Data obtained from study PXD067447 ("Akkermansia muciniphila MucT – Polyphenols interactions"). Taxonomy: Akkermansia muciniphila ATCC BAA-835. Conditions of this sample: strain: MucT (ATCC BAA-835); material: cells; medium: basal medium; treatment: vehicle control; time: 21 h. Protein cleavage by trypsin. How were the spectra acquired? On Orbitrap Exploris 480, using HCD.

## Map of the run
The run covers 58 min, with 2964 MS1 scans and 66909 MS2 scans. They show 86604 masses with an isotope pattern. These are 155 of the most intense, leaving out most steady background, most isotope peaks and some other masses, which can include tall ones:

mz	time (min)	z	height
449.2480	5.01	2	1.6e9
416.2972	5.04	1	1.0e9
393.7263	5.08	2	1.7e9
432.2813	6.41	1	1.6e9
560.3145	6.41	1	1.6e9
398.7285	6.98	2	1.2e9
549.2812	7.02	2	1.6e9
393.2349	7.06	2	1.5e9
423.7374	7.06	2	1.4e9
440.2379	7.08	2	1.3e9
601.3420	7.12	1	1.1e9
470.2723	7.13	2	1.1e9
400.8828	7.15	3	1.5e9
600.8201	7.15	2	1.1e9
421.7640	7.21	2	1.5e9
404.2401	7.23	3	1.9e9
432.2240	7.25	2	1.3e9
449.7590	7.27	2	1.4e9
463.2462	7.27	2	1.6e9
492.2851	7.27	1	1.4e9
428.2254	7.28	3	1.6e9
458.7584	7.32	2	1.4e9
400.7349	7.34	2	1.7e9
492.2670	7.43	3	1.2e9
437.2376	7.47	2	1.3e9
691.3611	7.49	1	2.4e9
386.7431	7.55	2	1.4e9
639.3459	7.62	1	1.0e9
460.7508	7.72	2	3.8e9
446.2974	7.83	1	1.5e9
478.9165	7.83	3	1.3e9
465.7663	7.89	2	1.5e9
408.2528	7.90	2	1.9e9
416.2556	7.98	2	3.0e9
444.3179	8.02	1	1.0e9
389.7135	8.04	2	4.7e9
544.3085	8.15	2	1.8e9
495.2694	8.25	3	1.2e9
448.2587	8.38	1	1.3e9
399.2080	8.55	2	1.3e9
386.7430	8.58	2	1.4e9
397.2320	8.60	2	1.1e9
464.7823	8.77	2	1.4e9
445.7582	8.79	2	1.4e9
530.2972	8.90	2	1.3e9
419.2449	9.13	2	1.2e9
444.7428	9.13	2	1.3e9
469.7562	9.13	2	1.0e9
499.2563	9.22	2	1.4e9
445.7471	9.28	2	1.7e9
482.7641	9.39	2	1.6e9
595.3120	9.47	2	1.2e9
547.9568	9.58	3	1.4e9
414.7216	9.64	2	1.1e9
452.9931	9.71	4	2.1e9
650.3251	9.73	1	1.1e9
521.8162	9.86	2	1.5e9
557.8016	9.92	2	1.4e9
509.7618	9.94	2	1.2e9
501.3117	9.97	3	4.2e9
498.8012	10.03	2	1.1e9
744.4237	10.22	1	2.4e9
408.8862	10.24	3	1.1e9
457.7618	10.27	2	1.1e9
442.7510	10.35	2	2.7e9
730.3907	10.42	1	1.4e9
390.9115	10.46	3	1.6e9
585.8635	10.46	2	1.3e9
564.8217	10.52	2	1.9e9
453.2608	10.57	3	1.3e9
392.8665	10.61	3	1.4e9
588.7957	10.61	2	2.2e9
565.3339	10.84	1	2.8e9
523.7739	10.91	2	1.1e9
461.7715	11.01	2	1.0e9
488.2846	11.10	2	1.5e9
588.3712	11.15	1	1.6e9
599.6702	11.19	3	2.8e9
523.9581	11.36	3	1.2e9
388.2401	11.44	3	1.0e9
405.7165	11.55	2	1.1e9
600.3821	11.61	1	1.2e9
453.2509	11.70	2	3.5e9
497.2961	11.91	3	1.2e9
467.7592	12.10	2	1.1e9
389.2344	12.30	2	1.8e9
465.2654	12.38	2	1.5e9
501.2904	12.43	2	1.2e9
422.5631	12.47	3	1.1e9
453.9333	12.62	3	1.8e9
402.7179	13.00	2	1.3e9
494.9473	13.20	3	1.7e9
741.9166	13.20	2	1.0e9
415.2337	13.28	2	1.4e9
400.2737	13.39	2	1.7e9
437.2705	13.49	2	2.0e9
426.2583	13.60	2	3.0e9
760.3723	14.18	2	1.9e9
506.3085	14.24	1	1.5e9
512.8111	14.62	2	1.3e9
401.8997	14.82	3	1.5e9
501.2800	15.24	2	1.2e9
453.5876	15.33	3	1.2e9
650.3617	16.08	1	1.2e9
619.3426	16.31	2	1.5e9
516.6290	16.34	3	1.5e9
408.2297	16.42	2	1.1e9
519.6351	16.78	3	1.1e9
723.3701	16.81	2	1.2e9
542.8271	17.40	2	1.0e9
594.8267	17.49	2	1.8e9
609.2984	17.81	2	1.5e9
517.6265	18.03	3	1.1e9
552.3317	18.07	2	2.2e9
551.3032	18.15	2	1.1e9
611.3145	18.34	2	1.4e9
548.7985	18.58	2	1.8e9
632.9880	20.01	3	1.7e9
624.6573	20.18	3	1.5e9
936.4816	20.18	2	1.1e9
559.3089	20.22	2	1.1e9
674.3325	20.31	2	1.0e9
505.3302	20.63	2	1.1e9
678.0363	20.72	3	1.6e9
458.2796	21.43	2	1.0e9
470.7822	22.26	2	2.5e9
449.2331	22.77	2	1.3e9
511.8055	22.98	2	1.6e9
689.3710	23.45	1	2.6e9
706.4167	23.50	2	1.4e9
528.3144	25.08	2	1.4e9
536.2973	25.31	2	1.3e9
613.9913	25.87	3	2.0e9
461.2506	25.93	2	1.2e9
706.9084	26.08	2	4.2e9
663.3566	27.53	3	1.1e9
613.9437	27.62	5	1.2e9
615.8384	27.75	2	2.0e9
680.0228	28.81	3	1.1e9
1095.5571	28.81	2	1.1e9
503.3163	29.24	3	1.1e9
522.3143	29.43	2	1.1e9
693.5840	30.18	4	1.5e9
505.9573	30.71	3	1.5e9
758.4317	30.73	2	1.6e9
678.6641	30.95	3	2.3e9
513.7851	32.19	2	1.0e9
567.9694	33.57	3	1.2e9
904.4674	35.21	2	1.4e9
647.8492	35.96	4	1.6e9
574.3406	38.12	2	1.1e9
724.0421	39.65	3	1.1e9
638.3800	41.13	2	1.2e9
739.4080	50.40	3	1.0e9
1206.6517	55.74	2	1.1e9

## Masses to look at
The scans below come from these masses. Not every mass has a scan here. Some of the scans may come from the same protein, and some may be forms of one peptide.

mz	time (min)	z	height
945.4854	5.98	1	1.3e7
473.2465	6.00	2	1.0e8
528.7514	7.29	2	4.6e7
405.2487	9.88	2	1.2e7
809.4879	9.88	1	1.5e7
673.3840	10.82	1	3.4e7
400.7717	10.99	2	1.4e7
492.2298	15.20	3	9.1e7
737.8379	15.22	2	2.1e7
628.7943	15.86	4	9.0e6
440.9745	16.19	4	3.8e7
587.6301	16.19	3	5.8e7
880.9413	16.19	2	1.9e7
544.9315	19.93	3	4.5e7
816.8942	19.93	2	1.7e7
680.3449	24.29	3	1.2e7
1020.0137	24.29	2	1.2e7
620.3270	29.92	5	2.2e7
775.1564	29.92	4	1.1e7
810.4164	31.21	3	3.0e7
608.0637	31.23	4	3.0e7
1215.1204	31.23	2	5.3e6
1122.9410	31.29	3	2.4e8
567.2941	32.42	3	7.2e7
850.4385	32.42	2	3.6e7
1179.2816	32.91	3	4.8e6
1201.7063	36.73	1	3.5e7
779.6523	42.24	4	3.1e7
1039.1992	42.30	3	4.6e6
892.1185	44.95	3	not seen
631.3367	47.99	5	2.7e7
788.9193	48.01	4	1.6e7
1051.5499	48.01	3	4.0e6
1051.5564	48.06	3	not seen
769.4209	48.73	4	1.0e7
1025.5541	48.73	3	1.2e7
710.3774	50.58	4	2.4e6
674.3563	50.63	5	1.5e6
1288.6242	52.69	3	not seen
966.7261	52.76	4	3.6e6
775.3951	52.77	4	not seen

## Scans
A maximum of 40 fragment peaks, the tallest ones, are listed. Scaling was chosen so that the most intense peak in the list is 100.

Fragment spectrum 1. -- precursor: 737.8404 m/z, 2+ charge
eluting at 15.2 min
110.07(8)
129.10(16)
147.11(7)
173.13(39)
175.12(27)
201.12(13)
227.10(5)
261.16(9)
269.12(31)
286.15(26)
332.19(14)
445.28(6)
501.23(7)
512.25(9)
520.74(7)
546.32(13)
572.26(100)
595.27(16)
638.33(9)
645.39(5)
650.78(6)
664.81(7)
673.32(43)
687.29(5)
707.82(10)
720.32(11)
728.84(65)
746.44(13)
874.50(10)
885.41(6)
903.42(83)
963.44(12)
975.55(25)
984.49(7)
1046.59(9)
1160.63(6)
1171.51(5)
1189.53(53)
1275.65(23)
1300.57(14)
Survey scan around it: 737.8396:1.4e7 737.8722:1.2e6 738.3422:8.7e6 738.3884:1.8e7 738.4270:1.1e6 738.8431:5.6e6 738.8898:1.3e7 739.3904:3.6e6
Marked peaks: immonium H 110.07, y1 175.12, PE internal 227.10, b2-17 269.12, b2 286.15, b4 512.25, b8^2 520.74, y4 572.26, y9^2 595.27, b10^2 650.78, y10-17^2 664.81, y10^2 673.32, y5 687.29, p-18^2 728.84, b7-18 885.41, b7 903.42, y7 963.44, y9 1189.53, b10 1300.57
Likeliest peptide: ERPEYLDHMER
ID confidence: 0.99
Runners-up: none close
Probably co-isolated: TVDNATQTVTIANK/2 at m/z 738.39, with y1 147.11, b2 201.12, y2 261.16, y3 332.19, y4 445.28, b5 501.23, y5 546.32, y6 645.39, y7 746.44, y8 874.50, y9 975.55, y10 1046.59, y11 1160.63, y12 1275.65

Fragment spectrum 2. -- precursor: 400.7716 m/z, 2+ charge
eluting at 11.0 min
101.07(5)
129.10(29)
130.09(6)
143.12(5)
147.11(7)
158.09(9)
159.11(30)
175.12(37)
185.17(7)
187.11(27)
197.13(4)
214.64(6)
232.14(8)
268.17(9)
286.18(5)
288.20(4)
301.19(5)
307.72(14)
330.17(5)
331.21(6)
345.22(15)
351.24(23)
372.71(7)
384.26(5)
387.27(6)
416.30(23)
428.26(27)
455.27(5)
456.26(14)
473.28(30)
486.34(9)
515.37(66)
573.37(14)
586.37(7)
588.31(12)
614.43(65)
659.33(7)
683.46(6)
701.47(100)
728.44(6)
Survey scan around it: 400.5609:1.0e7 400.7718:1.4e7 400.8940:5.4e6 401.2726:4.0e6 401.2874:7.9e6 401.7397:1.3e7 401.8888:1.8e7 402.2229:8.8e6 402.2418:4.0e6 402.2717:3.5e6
Marked peaks: y1-18 129.10, y1-17 130.09, y1 147.11, a2 159.11, b2 187.11, b3-18 268.17, b3 286.18, y5^2 307.72, y6^2 351.24, y3 416.30, y4 515.37, y5 614.43, y6-18 683.46, y6 701.47
Likeliest peptide: VSVVLRK
ID confidence: 0.99
Runners-up: none close

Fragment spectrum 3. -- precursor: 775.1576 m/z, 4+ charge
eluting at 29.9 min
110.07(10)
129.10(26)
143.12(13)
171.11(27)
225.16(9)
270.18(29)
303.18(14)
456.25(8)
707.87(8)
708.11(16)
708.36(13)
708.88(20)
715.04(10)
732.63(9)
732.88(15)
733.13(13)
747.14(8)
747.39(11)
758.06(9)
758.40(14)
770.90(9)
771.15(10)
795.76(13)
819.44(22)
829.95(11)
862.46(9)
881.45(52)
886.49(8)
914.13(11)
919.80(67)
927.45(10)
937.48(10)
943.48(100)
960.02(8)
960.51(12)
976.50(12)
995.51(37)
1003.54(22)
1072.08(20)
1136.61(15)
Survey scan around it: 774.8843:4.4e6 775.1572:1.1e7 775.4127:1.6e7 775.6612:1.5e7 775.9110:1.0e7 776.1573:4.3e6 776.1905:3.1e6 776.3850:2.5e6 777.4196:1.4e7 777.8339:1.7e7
Marked peaks: immonium H 110.07, a2 143.12, b2 171.11, b3 270.18, y2 303.18, b5 456.25, y12^2 708.88, y18^3 715.04, y26^4 732.63, y26^4 isotope 732.88, y26^4 2nd isotope 733.13, y19^3 758.06, y19^3 isotope 758.40, p-17^4 770.90, p-17^4 isotope 771.15, y20^3 795.76, y21^3 819.44, y14^2 829.95, y22^3 862.46, y23^3 881.45, y15^2 886.49, y24^3 919.80, b10-18 937.48, y25^3 943.48, y16^2 960.02, y26^3 976.50, y27^3 995.51, y17^2 1003.54, y18^2 1072.08, y19^2 1136.61
Likeliest peptide: LGVADGEALEHSFLNKSVESAQKRVEQR
ID confidence: 0.99
Runners-up: none close

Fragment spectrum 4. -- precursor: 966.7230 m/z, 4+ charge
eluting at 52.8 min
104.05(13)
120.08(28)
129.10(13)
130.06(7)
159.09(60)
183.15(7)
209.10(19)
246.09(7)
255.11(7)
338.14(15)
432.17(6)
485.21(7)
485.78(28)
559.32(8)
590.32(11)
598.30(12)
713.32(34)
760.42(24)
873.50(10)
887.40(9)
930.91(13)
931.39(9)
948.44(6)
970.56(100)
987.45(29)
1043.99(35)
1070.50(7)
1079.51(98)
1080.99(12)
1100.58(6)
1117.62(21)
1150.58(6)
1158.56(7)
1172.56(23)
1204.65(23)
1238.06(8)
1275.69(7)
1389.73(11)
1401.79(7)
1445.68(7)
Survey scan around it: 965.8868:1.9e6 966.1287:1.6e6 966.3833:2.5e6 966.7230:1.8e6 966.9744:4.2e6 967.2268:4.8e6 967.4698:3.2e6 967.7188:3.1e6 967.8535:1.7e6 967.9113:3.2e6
Marked peaks: immonium M 104.05, immonium F 120.08, y1-18 129.10, immonium W 159.09, b2 209.10, MN internal 246.09, b3 338.14, WMN internal 432.17, b4 485.21, y10^2 485.78, y11^2 559.32, y6 590.32, b5 598.30, b6 713.32, y8 760.42, y9 873.50, b24^3 887.40, b17^2 930.91, y10 970.56, b18^2 987.45, b19^2 1043.99, b20-18^2 1070.50, b20^2 1079.51, y11-17 1100.58, y11 1117.62, b21^2 1172.56, y12 1204.65, b22^2 1238.06, y13 1275.69, y14 1389.73
Likeliest peptide: AHEFLDPDAEGVTHPDELLAWMNASFPLGLTAEAAK
ID confidence: 0.99
Runners-up: none close

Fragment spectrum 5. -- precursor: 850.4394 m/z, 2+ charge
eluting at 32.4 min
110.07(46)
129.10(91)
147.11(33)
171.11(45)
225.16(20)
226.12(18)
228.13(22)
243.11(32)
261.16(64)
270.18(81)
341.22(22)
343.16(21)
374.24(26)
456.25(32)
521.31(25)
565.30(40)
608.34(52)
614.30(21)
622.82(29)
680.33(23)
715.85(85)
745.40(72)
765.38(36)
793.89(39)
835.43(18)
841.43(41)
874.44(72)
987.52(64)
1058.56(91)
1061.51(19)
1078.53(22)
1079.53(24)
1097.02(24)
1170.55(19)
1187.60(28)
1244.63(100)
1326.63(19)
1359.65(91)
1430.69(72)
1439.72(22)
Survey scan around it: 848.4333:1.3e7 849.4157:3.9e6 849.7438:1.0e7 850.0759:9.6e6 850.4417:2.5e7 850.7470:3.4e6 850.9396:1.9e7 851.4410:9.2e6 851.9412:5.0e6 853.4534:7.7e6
Relative to scan 3, this peptide measures about 1397.74 Da lighter. Shared peaks include scan 3's b2, b3 and b5.
Marked peaks: immonium H 110.07, y1-18 129.10, y1 147.11, b2 171.11, LN internal 228.13, y2 261.16, b3 270.18, b4 341.22, GVAD internal 343.16, y3 374.24, b5 456.25, y4 521.31, y5 608.34, y11-17^2 614.30, y11^2 622.82, y12^2 680.33, y13^2 715.85, y6 745.40, y14^2 765.38, y15^2 793.89, p-18^2 841.43, y7 874.44, y8 987.52, y9 1058.56, y10 1187.60, y11 1244.63, b13 1326.63, y12 1359.65, y13 1430.69, b14 1439.72
Likeliest peptide: LGVADGEALEHSFLNK
ID confidence: 0.99
Runners-up: none close
Probably co-isolated: GANLAMEKVEASMHGWAQAPYGTK/3 at m/z 849.74, with b3 243.11, y5 565.30, y8 835.43, y10 1078.53

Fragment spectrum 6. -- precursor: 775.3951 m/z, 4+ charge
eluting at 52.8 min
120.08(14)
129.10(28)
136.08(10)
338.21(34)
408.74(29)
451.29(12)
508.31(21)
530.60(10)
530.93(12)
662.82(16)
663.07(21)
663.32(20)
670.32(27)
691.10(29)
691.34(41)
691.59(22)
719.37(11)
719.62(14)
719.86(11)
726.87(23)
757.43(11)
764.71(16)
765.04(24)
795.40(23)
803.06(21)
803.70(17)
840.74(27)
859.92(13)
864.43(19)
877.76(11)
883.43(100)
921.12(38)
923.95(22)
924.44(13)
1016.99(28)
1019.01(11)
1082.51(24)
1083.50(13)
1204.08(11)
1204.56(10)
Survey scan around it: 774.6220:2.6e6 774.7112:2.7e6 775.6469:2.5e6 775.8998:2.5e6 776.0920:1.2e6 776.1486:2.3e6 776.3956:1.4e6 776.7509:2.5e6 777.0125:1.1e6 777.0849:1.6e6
Marked peaks: immonium Y 136.08, b3 338.21, y7^2 408.74, b4 451.29, b5 508.31, y13^3 530.60, y13^3 isotope 530.93, y11^2 670.32, y23^4 691.10, y24^4 719.37, y24^4 isotope 719.62, y24^4 2nd isotope 719.86, y12^2 726.87, y18^3 764.71, y18^3 isotope 765.04, y13^2 795.40, y19^3 803.06, y20^3 840.74, y14^2 859.92, y21^3 864.43, y22^3 883.43, y23^3 921.12, y15^2 923.95, y16^2 1016.99, b17^2 1019.01, y17^2 1082.51, y19^2 1204.08
Likeliest peptide: [Gln->pyro-Glu]-QIILGAIDKMWQEHLYNMDSLREGVR
ID confidence: 0.99
Runners-up: none close

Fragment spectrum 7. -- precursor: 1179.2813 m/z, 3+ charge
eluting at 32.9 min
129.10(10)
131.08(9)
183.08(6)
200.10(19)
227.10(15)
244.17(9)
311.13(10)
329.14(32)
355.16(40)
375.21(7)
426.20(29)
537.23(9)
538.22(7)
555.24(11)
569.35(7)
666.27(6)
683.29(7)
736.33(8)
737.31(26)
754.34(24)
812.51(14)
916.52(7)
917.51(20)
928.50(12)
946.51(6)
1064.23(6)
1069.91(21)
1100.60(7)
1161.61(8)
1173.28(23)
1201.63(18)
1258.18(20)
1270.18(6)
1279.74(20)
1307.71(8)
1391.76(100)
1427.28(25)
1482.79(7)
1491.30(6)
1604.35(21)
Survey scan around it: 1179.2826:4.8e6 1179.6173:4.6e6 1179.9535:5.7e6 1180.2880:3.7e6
Marked peaks: y1-18 129.10, b2-17 183.08, b2 200.10, EP internal 227.10, y2 244.17, b3-18 311.13, b3 329.14, PEQ internal 355.16, y3 375.21, b4 426.20, b5-18 537.23, b5-17 538.22, b5 555.24, PKLVM internal 569.35, b6-17 666.27, b7-18 736.33, b7-17 737.31, b7 754.34, y7 812.51, y31^3 1069.91, y21^2 1100.60, p-18^3 1173.28, y23^2 1201.63, y24^2 1258.18, y12 1279.74, y25^2 1307.71, y27^2 1391.76, y28^2 1427.28, y29-17^2 1482.79, y29^2 1491.30, y31^2 1604.35
Likeliest peptide: QAEPEQAPAVISDATTIGEGYKPAVAEPKLVMPK
ID confidence: 0.90
Runners-up: none close

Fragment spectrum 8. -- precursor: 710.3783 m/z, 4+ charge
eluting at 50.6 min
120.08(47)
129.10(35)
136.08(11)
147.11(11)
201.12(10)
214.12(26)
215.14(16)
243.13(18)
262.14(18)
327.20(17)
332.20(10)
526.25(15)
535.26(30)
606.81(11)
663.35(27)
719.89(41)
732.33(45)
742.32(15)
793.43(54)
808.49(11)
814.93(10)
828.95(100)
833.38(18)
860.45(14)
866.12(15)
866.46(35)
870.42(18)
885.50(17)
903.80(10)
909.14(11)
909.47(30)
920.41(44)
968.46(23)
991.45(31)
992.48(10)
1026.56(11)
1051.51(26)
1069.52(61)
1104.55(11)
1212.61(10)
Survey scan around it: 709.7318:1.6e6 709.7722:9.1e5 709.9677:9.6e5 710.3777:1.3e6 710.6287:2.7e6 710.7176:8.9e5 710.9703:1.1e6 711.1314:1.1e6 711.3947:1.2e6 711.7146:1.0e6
Marked peaks: immonium F 120.08, y1-18 129.10, immonium Y 136.08, y1 147.11, a2 215.14, b2 243.13, y2 262.14, IAF internal 332.20, b9-18^2 526.25, b9^2 535.26, y10^2 606.81, y11^2 663.35, y12^2 719.89, y6 742.32, y13^2 793.43, y14^2 828.95, y22^3 866.12, y22^3 isotope 866.46, y7 870.42, y15^2 885.50, y23^3 909.14, y23^3 isotope 909.47, b8 968.46, b9-18 1051.51, b9 1069.52, y10 1212.61
Likeliest peptide: LEERPIDDTIAFLIDKVKSTYEDK
ID confidence: 0.99
Runners-up: none close

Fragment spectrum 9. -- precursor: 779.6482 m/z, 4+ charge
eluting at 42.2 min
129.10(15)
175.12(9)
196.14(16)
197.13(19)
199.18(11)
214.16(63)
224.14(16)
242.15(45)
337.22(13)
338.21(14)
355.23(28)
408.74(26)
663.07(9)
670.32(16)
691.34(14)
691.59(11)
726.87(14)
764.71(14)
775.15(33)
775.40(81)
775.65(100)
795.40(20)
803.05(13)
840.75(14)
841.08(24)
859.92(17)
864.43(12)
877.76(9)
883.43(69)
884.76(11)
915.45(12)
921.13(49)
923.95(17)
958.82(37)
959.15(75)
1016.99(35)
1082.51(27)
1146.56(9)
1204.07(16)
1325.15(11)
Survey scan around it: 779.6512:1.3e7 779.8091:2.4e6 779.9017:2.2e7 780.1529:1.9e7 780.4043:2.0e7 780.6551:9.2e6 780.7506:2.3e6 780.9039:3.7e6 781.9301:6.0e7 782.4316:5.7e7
Compared with scan 6, the neutral mass is about 17.01 Da heavier. Shared peaks include that scan's y17^2, y18^3, y19^2, y19^3, y20^3, y21^3, y22^3 and y23^3.
Marked peaks: y1 175.12, a2 214.16, b2-18 224.14, b2 242.15, b3-18 337.22, b3-17 338.21, b3 355.23, y7^2 408.74, y11^2 670.32, y12^2 726.87, y18^3 764.71, p-18^4 775.15, p-17^4 775.40, p-17^4 isotope 775.65, y13^2 795.40, y19^3 803.05, y20^3 840.75, y20^3 isotope 841.08, y14^2 859.92, y21^3 864.43, y22^3 883.43, y15-17^2 915.45, y23^3 921.13, y15^2 923.95, y24^3 958.82, y24^3 isotope 959.15, y16^2 1016.99, y17^2 1082.51, y18^2 1146.56, y19^2 1204.07
Likeliest peptide: QIILGAIDKMWQEHLYNMDSLREGVR
ID confidence: 0.99
Runners-up: none close

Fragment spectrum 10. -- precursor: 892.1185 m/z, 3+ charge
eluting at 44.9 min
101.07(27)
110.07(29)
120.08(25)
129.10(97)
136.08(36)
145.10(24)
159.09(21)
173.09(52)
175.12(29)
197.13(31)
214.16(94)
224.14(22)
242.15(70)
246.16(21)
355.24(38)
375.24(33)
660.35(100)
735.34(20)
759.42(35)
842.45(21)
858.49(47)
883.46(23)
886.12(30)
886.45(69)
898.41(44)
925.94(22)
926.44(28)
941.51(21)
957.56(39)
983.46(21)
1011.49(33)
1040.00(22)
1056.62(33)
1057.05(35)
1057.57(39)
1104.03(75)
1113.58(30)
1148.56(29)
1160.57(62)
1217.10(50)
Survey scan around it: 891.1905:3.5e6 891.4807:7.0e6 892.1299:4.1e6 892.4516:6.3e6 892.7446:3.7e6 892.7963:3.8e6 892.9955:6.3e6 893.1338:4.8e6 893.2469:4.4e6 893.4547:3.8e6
Compared with scan 9, this peptide measures about 441.23 Da lighter. Shared peaks include that scan's b2, b3 and y1. Shifted by that mass, divided by the ion's charge: that scan's y18^2 to 925.94 (y14^2 here), y19^2 to 983.46 (y15^2 here).
Marked peaks: a1 101.07, immonium H 110.07, immonium Y 136.08, immonium W 159.09, y1 175.12, a2 214.16, b2-18 224.14, b2 242.15, b3 355.24, y3 375.24, y6 735.34, p-18^3 886.12, p-17^3 886.45, y7 898.41, y14^2 925.94, y14^2 isotope 926.44, y15^2 983.46, y8 1011.49, y16^2 1040.00, y18^2 1104.03, y9 1148.56, y19^2 1160.57, y20^2 1217.10
Likeliest peptide: QIILGAIDKMWQEHLYNMDSLR
ID confidence: 0.99
Runners-up: none close
Probably co-isolated: TALPLAPNIHPTCDLGQVKDAELIVVVVPSVAMR/4 at m/z 892.50, with b2 173.09, y6 660.35, y7 759.42, y8 858.49, y9 957.56, y10 1056.62

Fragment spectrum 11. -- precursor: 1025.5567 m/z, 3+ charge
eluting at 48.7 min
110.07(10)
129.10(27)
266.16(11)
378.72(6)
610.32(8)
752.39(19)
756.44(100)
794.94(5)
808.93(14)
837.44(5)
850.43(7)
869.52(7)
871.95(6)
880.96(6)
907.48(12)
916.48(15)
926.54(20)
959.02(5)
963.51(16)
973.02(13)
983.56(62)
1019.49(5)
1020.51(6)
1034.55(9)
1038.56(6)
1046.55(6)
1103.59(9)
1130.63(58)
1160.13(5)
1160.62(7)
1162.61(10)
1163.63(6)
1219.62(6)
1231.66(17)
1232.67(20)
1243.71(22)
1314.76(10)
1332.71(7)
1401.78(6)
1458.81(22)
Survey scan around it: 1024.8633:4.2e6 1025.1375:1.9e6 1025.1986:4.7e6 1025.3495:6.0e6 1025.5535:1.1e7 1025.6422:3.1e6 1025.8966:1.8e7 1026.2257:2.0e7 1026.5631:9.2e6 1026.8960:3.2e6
Marked peaks: immonium H 110.07, b2 266.16, y8^2 378.72, b11^2 610.32, b14^2 752.39, y8 756.44, b15^2 808.93, b16^2 837.44, b7 850.43, y9 869.52, b17-18^2 871.95, b17^2 880.96, b18-18^2 907.48, b18^2 916.48, y10 926.54, b8 963.51, b19^2 973.02, y11 983.56, b9 1034.55, b20^2 1046.55, b22^2 1103.59, y12 1130.63, b10 1162.61, b11 1219.62, y13 1243.71, y14 1314.76, b12 1332.71, y15 1401.78, y16 1458.81
Likeliest peptide: HKPNMELIAQGIGNIGSALFGGIPATGAIAR
ID confidence: 0.99
Runners-up: none close

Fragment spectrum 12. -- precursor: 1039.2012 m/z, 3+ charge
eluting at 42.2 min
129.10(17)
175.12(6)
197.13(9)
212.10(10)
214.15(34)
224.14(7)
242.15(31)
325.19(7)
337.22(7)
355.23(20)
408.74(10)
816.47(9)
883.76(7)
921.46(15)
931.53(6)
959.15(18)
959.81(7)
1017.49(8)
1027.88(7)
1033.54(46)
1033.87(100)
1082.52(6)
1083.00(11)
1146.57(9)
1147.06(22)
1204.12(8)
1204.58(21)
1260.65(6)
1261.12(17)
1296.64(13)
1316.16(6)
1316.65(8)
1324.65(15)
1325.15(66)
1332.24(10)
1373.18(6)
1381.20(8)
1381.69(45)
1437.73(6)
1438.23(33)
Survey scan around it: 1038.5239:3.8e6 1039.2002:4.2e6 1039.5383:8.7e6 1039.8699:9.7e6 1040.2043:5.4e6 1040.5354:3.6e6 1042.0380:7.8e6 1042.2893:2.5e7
Same neutral mass as scan 9, at another charge and at about the same time. The peaks in common include that scan's b2, b3, y1, y7^2, y17^2 and y18^2.
Marked peaks: y1 175.12, a2 214.15, b2-18 224.14, b2 242.15, b3-18 337.22, b3 355.23, y7^2 408.74, y7 816.47, p-17^3 1033.54, y17^2 1082.52, y18^2 1146.57, y18^2 isotope 1147.06, y22^2 1324.65, y23^2 1381.20, y24^2 1437.73
Likeliest peptide: QIILGAIDKMWQEHLYNMDSLREGVR
ID confidence: 0.90
Runners-up: none close

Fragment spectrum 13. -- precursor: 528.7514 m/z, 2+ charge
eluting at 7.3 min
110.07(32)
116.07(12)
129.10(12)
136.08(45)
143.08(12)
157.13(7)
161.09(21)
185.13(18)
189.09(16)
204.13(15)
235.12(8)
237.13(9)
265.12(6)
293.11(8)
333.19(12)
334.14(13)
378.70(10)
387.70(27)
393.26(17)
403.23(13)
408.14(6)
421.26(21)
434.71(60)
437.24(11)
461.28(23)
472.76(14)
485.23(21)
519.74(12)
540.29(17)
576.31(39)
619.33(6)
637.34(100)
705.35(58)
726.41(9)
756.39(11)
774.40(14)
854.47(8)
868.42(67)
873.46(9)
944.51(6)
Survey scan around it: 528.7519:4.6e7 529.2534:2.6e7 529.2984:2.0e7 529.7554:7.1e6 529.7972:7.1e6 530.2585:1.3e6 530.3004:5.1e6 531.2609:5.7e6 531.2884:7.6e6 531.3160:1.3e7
Marked peaks: immonium Y 136.08, a2 161.09, b2 189.09, TY internal 265.12, YE internal 293.11, y3 333.19, b3-18 334.14, YED internal 408.14, y7^2 434.71, y4 461.28, y8^2 485.23, p-18^2 519.74, y5 576.31, y6 705.35, y7 868.42
Likeliest peptide: STYEDKASR
ID confidence: 0.99
Runners-up: none close
Probably co-isolated: LAVHPHAQGK/2 at m/z 529.30, with b2 185.13, y2 204.13, y4 403.23, b4 421.26, y5 540.29, y6 637.34, b7 726.41, y7 774.40, b8 854.47, y9 944.51

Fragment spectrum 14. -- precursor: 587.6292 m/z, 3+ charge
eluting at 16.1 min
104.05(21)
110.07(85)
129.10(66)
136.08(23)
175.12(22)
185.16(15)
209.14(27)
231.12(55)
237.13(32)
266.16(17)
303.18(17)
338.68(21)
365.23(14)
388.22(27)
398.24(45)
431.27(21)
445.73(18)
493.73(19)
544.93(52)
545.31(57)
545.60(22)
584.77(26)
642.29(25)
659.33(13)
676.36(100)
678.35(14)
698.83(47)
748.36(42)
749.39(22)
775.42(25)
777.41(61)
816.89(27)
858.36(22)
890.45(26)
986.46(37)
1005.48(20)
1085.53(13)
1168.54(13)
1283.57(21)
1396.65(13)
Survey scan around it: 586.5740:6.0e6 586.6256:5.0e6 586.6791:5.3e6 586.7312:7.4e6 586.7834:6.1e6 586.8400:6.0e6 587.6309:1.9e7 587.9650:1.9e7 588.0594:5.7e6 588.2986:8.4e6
Marked peaks: immonium M 104.05, immonium H 110.07, immonium Y 136.08, y1 175.12, HV-28 internal 209.14, HV internal 237.13, b2 266.16, y2 303.18, y5^2 338.68, b3 365.23, y6^2 388.22, y3 431.27, y7^2 445.73, b8^2 493.73, y13^3 544.93, y4 545.31, y9^2 584.77, y10^2 642.29, y5-17 659.33, y5 676.36, y11^2 698.83, y12^2 748.36, y6 775.42, y13^2 816.89, y7 890.45, b8 986.46, y8 1005.48, b9 1085.53, y9 1168.54, y10 1283.57, y11 1396.65
Likeliest peptide: KHVLDYDDVMNKQR
ID confidence: 0.99
Runners-up: none close

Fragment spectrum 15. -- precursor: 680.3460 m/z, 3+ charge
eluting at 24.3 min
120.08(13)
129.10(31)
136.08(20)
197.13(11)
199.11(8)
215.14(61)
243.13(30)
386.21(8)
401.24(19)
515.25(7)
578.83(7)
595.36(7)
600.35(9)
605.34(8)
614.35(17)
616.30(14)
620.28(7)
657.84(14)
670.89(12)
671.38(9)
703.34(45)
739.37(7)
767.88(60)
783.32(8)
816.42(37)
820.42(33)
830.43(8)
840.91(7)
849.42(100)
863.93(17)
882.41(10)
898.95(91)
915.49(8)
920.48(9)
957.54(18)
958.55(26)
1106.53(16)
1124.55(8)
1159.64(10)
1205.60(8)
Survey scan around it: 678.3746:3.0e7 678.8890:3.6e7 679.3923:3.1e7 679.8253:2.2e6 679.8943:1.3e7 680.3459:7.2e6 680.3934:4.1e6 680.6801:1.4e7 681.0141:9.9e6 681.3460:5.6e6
Marked peaks: immonium Y 136.08, a2 215.14, b2 243.13, y3 386.21, VLST internal 401.24, y4 515.25, y5 616.30, y11^2 657.84, y6 703.34, y12^2 739.37, y13^2 767.88, y7 816.42, y14^2 849.42, y15^2 898.95, y8 915.49, b9-18 1106.53, b9 1124.55, b10-18 1205.60
Likeliest peptide: EIVYGYRNEVLSTENPR
ID confidence: 0.99
Runners-up: none close

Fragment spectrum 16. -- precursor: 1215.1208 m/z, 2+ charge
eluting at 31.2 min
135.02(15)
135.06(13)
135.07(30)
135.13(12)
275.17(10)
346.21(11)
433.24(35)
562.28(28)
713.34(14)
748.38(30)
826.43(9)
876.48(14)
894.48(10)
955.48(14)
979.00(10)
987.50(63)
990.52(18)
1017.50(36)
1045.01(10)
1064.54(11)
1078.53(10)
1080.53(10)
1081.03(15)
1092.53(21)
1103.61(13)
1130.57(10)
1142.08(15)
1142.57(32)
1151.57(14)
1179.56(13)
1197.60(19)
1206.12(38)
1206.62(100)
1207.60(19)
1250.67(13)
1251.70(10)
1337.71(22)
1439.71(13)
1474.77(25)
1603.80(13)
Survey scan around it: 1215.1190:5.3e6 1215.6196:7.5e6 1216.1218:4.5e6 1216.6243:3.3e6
Relative to scan 5, this peptide measures about 729.36 Da heavier. The peaks in common include scan 5's b14. Shifted by that mass: scan 5's y1 to 876.48 (y8 here), y2 to 990.52 (y9 here), y3 to 1103.61 (y10 here), y4 to 1250.67 (y11 here), y5 to 1337.71 (y12 here).
Marked peaks: y2 275.17, y3 346.21, y4 433.24, y5 562.28, b8 713.34, y7 748.38, b9 826.43, y8 876.48, y16^2 894.48, b10 955.48, y18-17^2 979.00, y18^2 987.50, y9 990.52, y19^2 1045.01, a11 1064.54, y20^2 1080.53, y20^2 isotope 1081.03, b11 1092.53, y10 1103.61, b22^2 1142.08, a12 1151.57, b12 1179.56, p-18^2 1206.12, p-17^2 1206.62, y11 1250.67, y12 1337.71, b14 1439.71, y13 1474.77, y14 1603.80
Likeliest peptide: LGVADGEALEHSFLNKSVESAQK
ID confidence: 0.99
Runners-up: none close

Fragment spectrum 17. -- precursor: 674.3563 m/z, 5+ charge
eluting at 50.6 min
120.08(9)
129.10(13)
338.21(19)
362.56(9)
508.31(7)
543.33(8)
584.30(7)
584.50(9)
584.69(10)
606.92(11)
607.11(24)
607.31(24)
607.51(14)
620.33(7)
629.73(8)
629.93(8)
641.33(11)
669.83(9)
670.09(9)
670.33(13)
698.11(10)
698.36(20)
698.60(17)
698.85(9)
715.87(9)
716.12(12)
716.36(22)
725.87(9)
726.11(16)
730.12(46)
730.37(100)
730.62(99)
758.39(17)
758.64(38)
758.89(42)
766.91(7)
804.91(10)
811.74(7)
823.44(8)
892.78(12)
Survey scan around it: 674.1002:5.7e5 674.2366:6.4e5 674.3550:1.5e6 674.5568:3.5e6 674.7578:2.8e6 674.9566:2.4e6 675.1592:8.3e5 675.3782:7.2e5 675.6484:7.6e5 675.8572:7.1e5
Compared with scan 6, this peptide measures about 269.19 Da heavier. The peaks in common include that scan's b3 and b5. Moved by the same mass, divided by the ion's charge: scan 6's y7^2 to 543.33 (y9^2 here), y11^2 to 804.91 (y13^2 here), y13^3 to 620.33 (y15^3 here), y19^3 to 892.78 (y21^3 here).
Marked peaks: b3 338.21, y9^3 362.56, b5 508.31, y9^2 543.33, y25^5 606.92, y25^5 isotope 607.11, y25^5 2nd isotope 607.31, y25^5 3rd isotope 607.51, y15^3 620.33, y13^2 804.91, y19^3 811.74, y21^3 892.78
Likeliest peptide: [Gln->pyro-Glu]-QIILGAIDKMWQEHLYNMDSLREGVRLR
ID confidence: 0.90
Runners-up: none close

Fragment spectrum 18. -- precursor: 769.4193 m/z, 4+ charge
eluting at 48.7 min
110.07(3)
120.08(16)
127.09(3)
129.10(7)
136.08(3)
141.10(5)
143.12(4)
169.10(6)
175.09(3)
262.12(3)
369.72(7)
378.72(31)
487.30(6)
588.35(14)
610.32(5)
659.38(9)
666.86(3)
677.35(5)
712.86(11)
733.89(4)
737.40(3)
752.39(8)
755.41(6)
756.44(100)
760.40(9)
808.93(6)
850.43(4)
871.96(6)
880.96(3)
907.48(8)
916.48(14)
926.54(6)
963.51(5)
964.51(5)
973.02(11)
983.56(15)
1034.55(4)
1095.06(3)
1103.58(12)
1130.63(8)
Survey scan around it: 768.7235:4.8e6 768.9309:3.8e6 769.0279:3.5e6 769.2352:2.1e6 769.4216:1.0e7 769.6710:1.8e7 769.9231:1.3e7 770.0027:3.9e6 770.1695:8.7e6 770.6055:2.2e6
Same neutral mass as scan 11, at another charge and at about the same time. The peaks in common include that scan's b18^2, b19^2, b22^2, y8, y8^2, y10, y11 and y12.
Marked peaks: immonium H 110.07, immonium F 120.08, PA-28 internal 141.10, PA internal 169.10, FGG internal 262.12, y8-18^2 369.72, y8^2 378.72, y5 487.30, y6 588.35, b11^2 610.32, y7 659.38, b12^2 666.86, b14^2 752.39, y8 756.44, b15^2 808.93, b7 850.43, b17-18^2 871.96, b17^2 880.96, b18-18^2 907.48, b18^2 916.48, y10 926.54, b8 963.51, b19-17^2 964.51, b19^2 973.02, y11 983.56, b9 1034.55, b22-17^2 1095.06, b22^2 1103.58, y12 1130.63
Likeliest peptide: HKPNMELIAQGIGNIGSALFGGIPATGAIAR
ID confidence: 0.99
Runners-up: none close

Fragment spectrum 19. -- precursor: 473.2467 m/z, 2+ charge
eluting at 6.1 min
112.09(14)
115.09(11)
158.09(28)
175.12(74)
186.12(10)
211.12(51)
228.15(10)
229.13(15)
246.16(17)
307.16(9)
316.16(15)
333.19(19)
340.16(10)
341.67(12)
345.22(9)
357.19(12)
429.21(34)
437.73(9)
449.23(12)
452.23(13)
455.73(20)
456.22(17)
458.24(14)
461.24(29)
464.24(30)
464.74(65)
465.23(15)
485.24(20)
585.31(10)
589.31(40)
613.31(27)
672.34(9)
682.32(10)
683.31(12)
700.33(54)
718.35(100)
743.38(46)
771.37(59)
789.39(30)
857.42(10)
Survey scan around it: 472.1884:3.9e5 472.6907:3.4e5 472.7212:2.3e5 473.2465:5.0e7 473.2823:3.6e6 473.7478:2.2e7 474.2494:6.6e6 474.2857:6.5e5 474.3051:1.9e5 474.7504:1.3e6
Marked peaks: immonium R-17 112.09, y1-17 158.09, y1 175.12, b2-17 211.12, b2 228.15, y2-17 229.13, y2 246.16, b5^2 307.16, y3-17 316.16, y3 333.19, b3-17 340.16, b6-18^2 341.67, b3 357.19, y7-17^2 429.21, y7^2 437.73, y4 461.24, p-18^2 464.24, p-17^2 464.74, b4 485.24, a5 585.31, y5 589.31, b5 613.31, a6 672.34, b6-18 682.32, b6-17 683.31, b6 700.33, y6 718.35, a7 743.38, b7 771.37, y7-17 857.42
Likeliest peptide: AREQQSAR
ID confidence: 0.99
Runners-up: none close

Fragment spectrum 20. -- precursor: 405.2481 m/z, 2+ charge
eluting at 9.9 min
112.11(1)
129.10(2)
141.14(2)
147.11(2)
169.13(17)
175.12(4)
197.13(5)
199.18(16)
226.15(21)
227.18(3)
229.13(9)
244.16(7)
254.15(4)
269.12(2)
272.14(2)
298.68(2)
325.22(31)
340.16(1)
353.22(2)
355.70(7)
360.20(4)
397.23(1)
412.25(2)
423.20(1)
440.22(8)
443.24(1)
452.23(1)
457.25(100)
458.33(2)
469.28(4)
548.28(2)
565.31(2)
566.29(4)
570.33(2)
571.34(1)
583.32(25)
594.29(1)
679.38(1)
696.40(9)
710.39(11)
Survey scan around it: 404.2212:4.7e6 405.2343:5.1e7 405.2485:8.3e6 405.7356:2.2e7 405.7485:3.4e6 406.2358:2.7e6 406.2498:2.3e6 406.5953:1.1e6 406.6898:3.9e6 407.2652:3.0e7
Marked peaks: y1-18 129.10, y1 147.11, a2 199.18, y2-18 226.15, b2 227.18, y2 244.16, NGP internal 269.12, NGPA internal 340.16, y4 412.25, y5 469.28, y6-17 566.29, y6 583.32, y7-17 679.38, y7 696.40
Likeliest peptide: IINGPAPK
ID confidence: 0.99
Runners-up: none close

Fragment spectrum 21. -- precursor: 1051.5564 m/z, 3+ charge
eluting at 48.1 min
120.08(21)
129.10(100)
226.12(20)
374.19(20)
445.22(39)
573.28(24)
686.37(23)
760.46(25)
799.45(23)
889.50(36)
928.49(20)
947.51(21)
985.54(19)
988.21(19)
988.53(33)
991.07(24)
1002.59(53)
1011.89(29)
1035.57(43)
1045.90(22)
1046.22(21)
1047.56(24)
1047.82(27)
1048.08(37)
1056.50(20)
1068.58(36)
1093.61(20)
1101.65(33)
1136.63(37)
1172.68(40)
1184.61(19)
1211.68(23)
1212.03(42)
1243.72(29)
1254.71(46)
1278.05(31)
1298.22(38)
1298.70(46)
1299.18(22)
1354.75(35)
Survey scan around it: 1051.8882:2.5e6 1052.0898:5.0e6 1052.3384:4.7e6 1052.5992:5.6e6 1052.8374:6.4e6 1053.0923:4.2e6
Marked peaks: immonium F 120.08, p-17^3 1045.90, y9 1056.50, y10 1184.61
Likeliest peptide: LEERPIDDTIAFLIDKVKSTYEDKASR
ID confidence: 0.60
Runners-up: none close

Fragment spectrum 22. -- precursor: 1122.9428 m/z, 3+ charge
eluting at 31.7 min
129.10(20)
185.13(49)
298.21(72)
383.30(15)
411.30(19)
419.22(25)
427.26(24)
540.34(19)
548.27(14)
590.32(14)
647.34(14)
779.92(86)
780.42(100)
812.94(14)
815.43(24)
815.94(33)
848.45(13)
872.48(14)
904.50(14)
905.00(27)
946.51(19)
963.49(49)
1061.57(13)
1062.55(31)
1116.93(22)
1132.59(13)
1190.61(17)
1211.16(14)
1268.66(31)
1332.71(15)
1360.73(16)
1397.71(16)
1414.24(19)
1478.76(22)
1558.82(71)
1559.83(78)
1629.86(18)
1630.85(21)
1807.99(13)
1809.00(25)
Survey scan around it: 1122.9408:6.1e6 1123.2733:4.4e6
Marked peaks: y1-18 129.10, b2 185.13, y17^2 872.48, y8 904.50, y30^3 1061.57, p-18^3 1116.93
Likeliest peptide: ALSVLM[Oxidation]VDYSCAIKLATPISVISAMKEAAARK
ID confidence: 0.55
Runners-up: none close
Probably co-isolated: IALIEYKDGEKSYILAPTGLQVGMKVESGQK/3 at m/z 1122.61, with b3 298.21, b4 411.30, y4 419.22, b5 540.34, y5 548.27, y6 647.34, y9 963.49, b10 1132.59, y13 1360.73, y15 1558.82, y16 1629.86, b16 1807.99

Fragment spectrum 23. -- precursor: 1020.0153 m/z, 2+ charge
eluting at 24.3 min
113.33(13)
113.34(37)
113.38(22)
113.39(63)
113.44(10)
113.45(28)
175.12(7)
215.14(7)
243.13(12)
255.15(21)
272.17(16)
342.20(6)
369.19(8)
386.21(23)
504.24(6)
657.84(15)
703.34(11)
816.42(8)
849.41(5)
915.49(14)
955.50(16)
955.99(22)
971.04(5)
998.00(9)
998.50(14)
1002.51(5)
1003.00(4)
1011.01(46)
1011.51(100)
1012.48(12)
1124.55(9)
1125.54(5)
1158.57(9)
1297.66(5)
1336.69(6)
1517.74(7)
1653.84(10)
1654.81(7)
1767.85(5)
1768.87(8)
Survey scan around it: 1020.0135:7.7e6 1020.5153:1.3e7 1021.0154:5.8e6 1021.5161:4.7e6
Same neutral mass as scan 15, at another charge and at about the same time. Shared peaks include that scan's b2, y3, y6, y7, y8, y11^2 and y14^2.
Marked peaks: y1 175.12, a2 215.14, b2 243.13, y2-17 255.15, y2 272.17, b3 342.20, y3-17 369.19, y3 386.21, y11^2 657.84, y6 703.34, y7 816.42, y14^2 849.41, y8 915.49, y16^2 955.50, y16^2 isotope 955.99, p-18^2 1011.01, p-17^2 1011.51, y10 1158.57, y11-17 1297.66, b11 1336.69, y13-17 1517.74, b15 1767.85
Likeliest peptide: EIVYGYRNEVLSTENPR
ID confidence: 0.99
Runners-up: none close

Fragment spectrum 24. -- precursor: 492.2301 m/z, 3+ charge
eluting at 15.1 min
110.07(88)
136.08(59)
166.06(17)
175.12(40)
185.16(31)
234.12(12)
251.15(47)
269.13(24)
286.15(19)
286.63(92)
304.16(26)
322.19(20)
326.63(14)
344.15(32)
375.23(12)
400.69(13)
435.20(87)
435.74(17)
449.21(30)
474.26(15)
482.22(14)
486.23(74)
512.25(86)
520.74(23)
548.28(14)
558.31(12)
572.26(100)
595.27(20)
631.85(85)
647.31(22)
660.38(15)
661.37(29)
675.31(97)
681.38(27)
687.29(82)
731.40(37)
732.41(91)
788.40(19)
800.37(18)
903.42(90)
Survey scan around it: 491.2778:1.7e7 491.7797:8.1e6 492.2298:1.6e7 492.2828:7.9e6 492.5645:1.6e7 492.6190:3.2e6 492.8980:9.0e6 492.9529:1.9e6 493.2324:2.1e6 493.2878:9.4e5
Same neutral mass as scan 1, at another charge and at about the same time. Shared peaks include scan 1's b2, b4, b7, b8^2, y1, y4, y5 and y9^2.
Marked peaks: immonium H 110.07, immonium Y 136.08, y1 175.12, b2-17 269.13, b2 286.15, y4^2 286.63, y2 304.16, y5^2 344.15, y6^2 400.69, y3 435.20, y10^3 449.21, y7^2 482.22, p-18^3 486.23, b4 512.25, b8^2 520.74, y4 572.26, y9^2 595.27, a5 647.31, b5 675.31, y5 687.29, b6 788.40, y6 800.37, b7 903.42
Likeliest peptide: ERPEYLDHMER
ID confidence: 0.99
Runners-up: none close

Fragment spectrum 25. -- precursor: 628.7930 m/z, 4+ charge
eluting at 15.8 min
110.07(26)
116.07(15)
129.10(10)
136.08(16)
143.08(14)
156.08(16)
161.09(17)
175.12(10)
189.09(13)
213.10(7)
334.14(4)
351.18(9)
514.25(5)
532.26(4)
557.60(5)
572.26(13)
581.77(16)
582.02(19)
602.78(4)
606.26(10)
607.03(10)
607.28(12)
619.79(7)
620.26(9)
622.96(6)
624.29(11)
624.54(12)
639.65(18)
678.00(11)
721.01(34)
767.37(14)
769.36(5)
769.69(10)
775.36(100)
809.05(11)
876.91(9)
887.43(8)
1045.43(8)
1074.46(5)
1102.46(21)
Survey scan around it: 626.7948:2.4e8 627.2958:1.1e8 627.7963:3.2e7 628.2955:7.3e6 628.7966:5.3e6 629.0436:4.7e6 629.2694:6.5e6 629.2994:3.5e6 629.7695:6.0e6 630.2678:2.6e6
Marked peaks: immonium H 110.07, immonium Y 136.08, a2 161.09, y1 175.12, b2 189.09, b3-18 334.14, y4 572.26, y18^4 581.77, y18^4 isotope 582.02, y19^4 607.03, y19^4 isotope 607.28, p-18^4 624.29, p-17^4 624.54, y15^3 639.65, y16^3 678.00, y17^3 721.01, b13^2 775.36, y19^3 809.05, y8-18 1074.46
Likeliest peptide: STYEDKASRERPEYLDHMER
ID confidence: 0.90
Runners-up: none close

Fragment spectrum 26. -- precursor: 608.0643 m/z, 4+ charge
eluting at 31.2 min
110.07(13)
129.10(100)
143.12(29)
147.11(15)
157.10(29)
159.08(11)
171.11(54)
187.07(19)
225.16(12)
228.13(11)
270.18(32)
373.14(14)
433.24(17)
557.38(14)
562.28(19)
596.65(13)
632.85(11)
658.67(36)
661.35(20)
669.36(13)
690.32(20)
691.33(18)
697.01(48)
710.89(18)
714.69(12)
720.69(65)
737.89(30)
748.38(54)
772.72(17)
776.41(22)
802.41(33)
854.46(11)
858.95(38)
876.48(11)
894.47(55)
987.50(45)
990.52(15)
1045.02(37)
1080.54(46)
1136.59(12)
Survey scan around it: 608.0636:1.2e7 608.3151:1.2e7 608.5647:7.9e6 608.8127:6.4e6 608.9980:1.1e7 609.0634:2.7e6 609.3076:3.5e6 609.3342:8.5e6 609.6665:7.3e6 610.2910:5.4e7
Same neutral mass as scan 16, at another charge and at about the same time. Recurring here: scan 16's y5, y7, y8, y9, y16^2, y18^2, y19^2 and y20^2.
Marked peaks: immonium H 110.07, y1-18 129.10, a2 143.12, y1 147.11, GV internal 157.10, SA internal 159.08, b2 171.11, AD internal 187.07, LN internal 228.13, b3 270.18, ADGE internal 373.14, y4 433.24, y5 562.28, y16^3 596.65, y18^3 658.67, y6 661.35, y12^2 669.36, y19^3 697.01, y20^3 720.69, y13^2 737.89, y7 748.38, y22^3 772.72, y14^2 802.41, y15^2 858.95, y8 876.48, y16^2 894.47, y18^2 987.50, y9 990.52, y19^2 1045.02, y20^2 1080.54
Likeliest peptide: LGVADGEALEHSFLNKSVESAQK
ID confidence: 0.99
Runners-up: none close

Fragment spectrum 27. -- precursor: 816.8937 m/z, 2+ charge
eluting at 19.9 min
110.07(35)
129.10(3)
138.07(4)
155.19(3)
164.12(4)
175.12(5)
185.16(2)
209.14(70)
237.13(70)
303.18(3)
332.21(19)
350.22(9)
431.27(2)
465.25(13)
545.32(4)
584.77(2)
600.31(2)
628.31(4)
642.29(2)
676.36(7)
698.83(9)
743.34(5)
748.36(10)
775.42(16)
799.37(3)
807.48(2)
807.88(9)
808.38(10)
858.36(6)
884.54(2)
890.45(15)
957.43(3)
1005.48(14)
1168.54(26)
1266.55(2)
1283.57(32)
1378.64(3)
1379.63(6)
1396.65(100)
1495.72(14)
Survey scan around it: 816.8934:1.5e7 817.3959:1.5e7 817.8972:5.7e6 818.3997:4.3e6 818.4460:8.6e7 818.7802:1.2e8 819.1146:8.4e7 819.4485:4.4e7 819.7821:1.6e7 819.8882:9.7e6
Compared with scan 14, this peptide measures about 128.09 Da lighter. The peaks in common include scan 14's y8, y9, y9^2, y10, y10^2, y11, y11^2 and y12^2. Moved by the same mass: that scan's b3 to 237.13 (b2 here), b8 to 858.36 (b7 here), b9 to 957.43 (b8 here).
Marked peaks: immonium H 110.07, y1 175.12, a2 209.14, b2 237.13, y2 303.18, b3-18 332.21, b3 350.22, y3 431.27, b4 465.25, y4 545.32, y9^2 584.77, a5 600.31, b5 628.31, y10^2 642.29, y5 676.36, y11^2 698.83, b6 743.34, y12^2 748.36, y6 775.42, p-18^2 807.88, p-17^2 808.38, b7 858.36, y7 890.45, b8 957.43, y8 1005.48, y9 1168.54, y10-17 1266.55, y10 1283.57, y11-18 1378.64, y11-17 1379.63, y11 1396.65, y12 1495.72
Likeliest peptide: HVLDYDDVMNKQR
ID confidence: 0.99
Runners-up: none close

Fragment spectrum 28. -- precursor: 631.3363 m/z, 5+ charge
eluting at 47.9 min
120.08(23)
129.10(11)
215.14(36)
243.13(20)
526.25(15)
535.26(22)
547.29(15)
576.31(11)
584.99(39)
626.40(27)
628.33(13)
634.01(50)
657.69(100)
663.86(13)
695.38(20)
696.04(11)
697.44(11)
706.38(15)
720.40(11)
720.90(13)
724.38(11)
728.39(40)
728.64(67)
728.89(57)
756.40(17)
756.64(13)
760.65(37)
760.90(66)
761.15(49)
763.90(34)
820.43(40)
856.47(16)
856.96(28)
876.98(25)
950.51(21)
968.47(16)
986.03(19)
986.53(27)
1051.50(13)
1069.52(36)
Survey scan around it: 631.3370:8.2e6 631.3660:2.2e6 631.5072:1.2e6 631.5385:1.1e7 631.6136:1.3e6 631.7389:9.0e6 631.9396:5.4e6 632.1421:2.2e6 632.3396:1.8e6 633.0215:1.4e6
Compared with scan 8, this peptide measures about 314.16 Da heavier. Shared peaks include that scan's b2, b8, b9 and b9^2. Moved by the same mass, divided by the ion's charge: scan 8's y2 to 576.31 (y5 here), y10^2 to 763.90 (y13^2 here), y11^2 to 820.43 (y14^2 here), y12^2 to 876.98 (y15^2 here), y13^2 to 950.51 (y16^2 here).
Marked peaks: immonium F 120.08, a2 215.14, b2 243.13, b9-18^2 526.25, b9^2 535.26, y14^3 547.29, y5 576.31, y15^3 584.99, y16^3 634.01, y17^3 657.69, y18^3 695.38, y12^2 706.38, b6-18 720.40, y13^2 763.90, y14^2 820.43, y15^2 876.98, y16^2 950.51, b8 968.47, y17^2 986.03, y17^2 isotope 986.53, b9-18 1051.50, b9 1069.52
Likeliest peptide: LEERPIDDTIAFLIDKVKSTYEDKASR
ID confidence: 0.90
Runners-up: none close

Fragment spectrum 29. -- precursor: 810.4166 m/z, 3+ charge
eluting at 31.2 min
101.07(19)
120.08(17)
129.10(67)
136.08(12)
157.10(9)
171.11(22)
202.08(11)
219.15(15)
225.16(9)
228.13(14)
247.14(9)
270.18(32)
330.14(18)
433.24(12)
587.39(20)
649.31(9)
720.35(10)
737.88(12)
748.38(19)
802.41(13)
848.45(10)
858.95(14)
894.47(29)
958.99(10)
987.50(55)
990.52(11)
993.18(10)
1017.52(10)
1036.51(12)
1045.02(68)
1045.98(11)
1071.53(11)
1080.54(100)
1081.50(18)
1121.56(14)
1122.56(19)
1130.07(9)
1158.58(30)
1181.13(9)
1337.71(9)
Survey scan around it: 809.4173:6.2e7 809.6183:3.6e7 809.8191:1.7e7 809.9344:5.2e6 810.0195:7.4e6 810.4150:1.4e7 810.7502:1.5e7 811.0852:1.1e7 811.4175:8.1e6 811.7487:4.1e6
The same neutral mass as scan 26, in a different charge state and at about the same time. Recurring here: scan 26's y9, y13^2, y14^2, y15^2, y16^2, y18^2, y19^2 and y20^2.
Marked peaks: immonium Q 101.07, immonium F 120.08, y1-18 129.10, GV internal 157.10, b2 171.11, LN internal 228.13, b3 270.18, y4 433.24, b14^2 720.35, y13^2 737.88, y7 748.38, y14^2 802.41, y15^2 858.95, y16^2 894.47, y17^2 958.99, y18^2 987.50, y9 990.52, y19-17^2 1036.51, y19^2 1045.02, y20-18^2 1071.53, y20^2 1080.54, y21-17^2 1121.56, y21^2 1130.07, y22^2 1158.58, y12 1337.71
Likeliest peptide: LGVADGEALEHSFLNKSVESAQK
ID confidence: 0.99
Runners-up: none close

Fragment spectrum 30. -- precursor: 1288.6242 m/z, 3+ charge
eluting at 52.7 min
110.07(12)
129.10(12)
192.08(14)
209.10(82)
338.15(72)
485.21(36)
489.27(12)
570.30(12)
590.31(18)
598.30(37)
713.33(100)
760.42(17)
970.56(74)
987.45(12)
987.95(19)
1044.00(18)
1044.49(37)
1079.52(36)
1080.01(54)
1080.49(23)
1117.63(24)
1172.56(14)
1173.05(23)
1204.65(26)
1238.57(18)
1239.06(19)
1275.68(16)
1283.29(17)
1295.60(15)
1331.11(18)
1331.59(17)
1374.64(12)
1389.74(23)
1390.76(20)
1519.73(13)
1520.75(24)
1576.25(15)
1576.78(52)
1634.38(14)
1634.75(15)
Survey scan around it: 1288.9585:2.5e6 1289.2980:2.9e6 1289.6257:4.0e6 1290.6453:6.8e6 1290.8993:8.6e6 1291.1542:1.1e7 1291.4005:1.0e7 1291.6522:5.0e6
The same neutral mass as scan 4, at another charge and at about the same time. Shared peaks include that scan's b20^2, b21^2, y6, y8, y10, y11, y12 and y14.
Marked peaks: immonium H 110.07, y1-18 129.10, b2 209.10, b3 338.15, b4 485.21, y5 489.27, a5 570.30, y6 590.31, b5 598.30, b6 713.33, y8 760.42, y10 970.56, b18^2 987.45, b18^2 isotope 987.95, b19^2 1044.00, b20^2 1079.52, y11 1117.63, b21^2 1172.56, b21^2 isotope 1173.05, y12 1204.65, y14 1389.74, y30^2 1576.25
Likeliest peptide: AHEFLDPDAEGVTHPDELLAWMNASFPLGLTAEAAK
ID confidence: 0.90
Runners-up: none close

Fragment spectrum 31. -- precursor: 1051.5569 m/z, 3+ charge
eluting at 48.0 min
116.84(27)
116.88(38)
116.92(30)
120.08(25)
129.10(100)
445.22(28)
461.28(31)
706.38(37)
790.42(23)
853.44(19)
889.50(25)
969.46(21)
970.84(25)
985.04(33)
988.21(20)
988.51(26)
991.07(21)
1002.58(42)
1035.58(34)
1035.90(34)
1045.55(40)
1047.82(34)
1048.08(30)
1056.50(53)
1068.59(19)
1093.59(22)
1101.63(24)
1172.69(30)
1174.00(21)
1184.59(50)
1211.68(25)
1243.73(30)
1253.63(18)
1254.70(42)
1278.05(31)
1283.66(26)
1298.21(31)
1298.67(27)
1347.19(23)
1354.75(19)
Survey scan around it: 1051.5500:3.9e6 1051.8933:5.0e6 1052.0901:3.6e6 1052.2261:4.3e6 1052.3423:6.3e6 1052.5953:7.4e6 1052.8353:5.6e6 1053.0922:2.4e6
Against scan 8, the neutral mass is about 314.16 Da heavier. Moved by the same mass: that scan's y1 to 461.28 (y4 here), y6 to 1056.50 (y9 here), y7 to 1184.59 (y10 here).
Marked peaks: immonium F 120.08, y4 461.28, y12^2 706.38, b7 853.44, y8 969.46, b17^2 985.04, p-18^3 1045.55, y9 1056.50, y10 1184.59, b11 1253.63, y11 1283.66
Likeliest peptide: LEERPIDDTIAFLIDKVKSTYEDKASR
ID confidence: 0.90
Runners-up: none close

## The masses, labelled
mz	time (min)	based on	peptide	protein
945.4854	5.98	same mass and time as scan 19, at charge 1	AREQQSAR	secA
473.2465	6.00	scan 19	AREQQSAR	secA
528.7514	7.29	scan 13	STYEDKASR	secA
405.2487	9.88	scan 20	IINGPAPK	Sulfate transporter (B2UQD8)
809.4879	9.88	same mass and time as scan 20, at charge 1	IINGPAPK	Sulfate transporter (B2UQD8)
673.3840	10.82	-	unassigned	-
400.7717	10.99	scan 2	VSVVLRK	secA
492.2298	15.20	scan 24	ERPEYLDHMER	secA
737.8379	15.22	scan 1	ERPEYLDHMER	secA
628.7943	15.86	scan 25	STYEDKASRERPEYLDHMER	secA
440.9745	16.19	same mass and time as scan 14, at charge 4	KHVLDYDDVMNKQR	secA
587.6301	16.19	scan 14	KHVLDYDDVMNKQR	secA
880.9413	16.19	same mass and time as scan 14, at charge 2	KHVLDYDDVMNKQR	secA
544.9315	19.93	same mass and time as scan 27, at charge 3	HVLDYDDVMNKQR	secA
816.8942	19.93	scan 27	HVLDYDDVMNKQR	secA
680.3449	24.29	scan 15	EIVYGYRNEVLSTENPR	secA
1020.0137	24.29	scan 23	EIVYGYRNEVLSTENPR	secA
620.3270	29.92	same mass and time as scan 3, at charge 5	LGVADGEALEHSFLNKSVESAQKRVEQR	secA
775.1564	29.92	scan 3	LGVADGEALEHSFLNKSVESAQKRVEQR	secA
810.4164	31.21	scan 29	LGVADGEALEHSFLNKSVESAQK	secA
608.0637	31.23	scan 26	LGVADGEALEHSFLNKSVESAQK	secA
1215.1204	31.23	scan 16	LGVADGEALEHSFLNKSVESAQK	secA
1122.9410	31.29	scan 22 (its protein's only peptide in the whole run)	ALSVLM[Oxidation]VDYSCAIKLATPISVISAMKEAAARK (uncertain)	P-type Zn(2+) transporter (B2UR24), if the peptide is right (rests on one peptide)
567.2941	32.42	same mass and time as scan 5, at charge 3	LGVADGEALEHSFLNK	secA
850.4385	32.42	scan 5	LGVADGEALEHSFLNK	secA
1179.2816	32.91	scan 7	QAEPEQAPAVISDATTIGEGYKPAVAEPKLVMPK	secA
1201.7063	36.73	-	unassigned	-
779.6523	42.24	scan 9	QIILGAIDKMWQEHLYNMDSLREGVR	secA
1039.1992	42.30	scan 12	QIILGAIDKMWQEHLYNMDSLREGVR	secA
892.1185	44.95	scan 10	QIILGAIDKMWQEHLYNMDSLR	secA
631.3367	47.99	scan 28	LEERPIDDTIAFLIDKVKSTYEDKASR	secA
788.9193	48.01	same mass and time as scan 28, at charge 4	LEERPIDDTIAFLIDKVKSTYEDKASR	secA
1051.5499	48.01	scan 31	LEERPIDDTIAFLIDKVKSTYEDKASR	secA
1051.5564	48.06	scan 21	LEERPIDDTIAFLIDKVKSTYEDKASR (uncertain)	secA, if the peptide is right
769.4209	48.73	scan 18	HKPNMELIAQGIGNIGSALFGGIPATGAIAR	Sulfate transporter (B2UQD8)
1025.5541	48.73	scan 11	HKPNMELIAQGIGNIGSALFGGIPATGAIAR	Sulfate transporter (B2UQD8)
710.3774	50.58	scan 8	LEERPIDDTIAFLIDKVKSTYEDK	secA
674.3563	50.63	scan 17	[Gln->pyro-Glu]-QIILGAIDKMWQEHLYNMDSLREGVRLR	secA
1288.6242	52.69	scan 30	AHEFLDPDAEGVTHPDELLAWMNASFPLGLTAEAAK	secA
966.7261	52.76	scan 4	AHEFLDPDAEGVTHPDELLAWMNASFPLGLTAEAAK	secA
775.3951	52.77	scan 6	[Gln->pyro-Glu]-QIILGAIDKMWQEHLYNMDSLREGVR	secA

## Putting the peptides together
- Scans 1, 2, 3, 4, 5, 6, 7, 8, 9, 10, 12, 13, 14, 15, 16, 17, 19, 23, 24, 25, 26, 27, 28, 29, 30 and 31: 18 peptides of Protein translocase subunit SecA (secA, B2UPV6). These scans cover residues 755-782, 788-818, 833-934, 1024-1065 and 1068-1074 of its 1117 residues. Scan 21 may belong here too.
- Scans 11, 18 and 20: 2 peptides of Sulfate transporter (Amuc_0840, B2UQD8). These scans cover residues 277-307 and 550-557 of its 559 residues.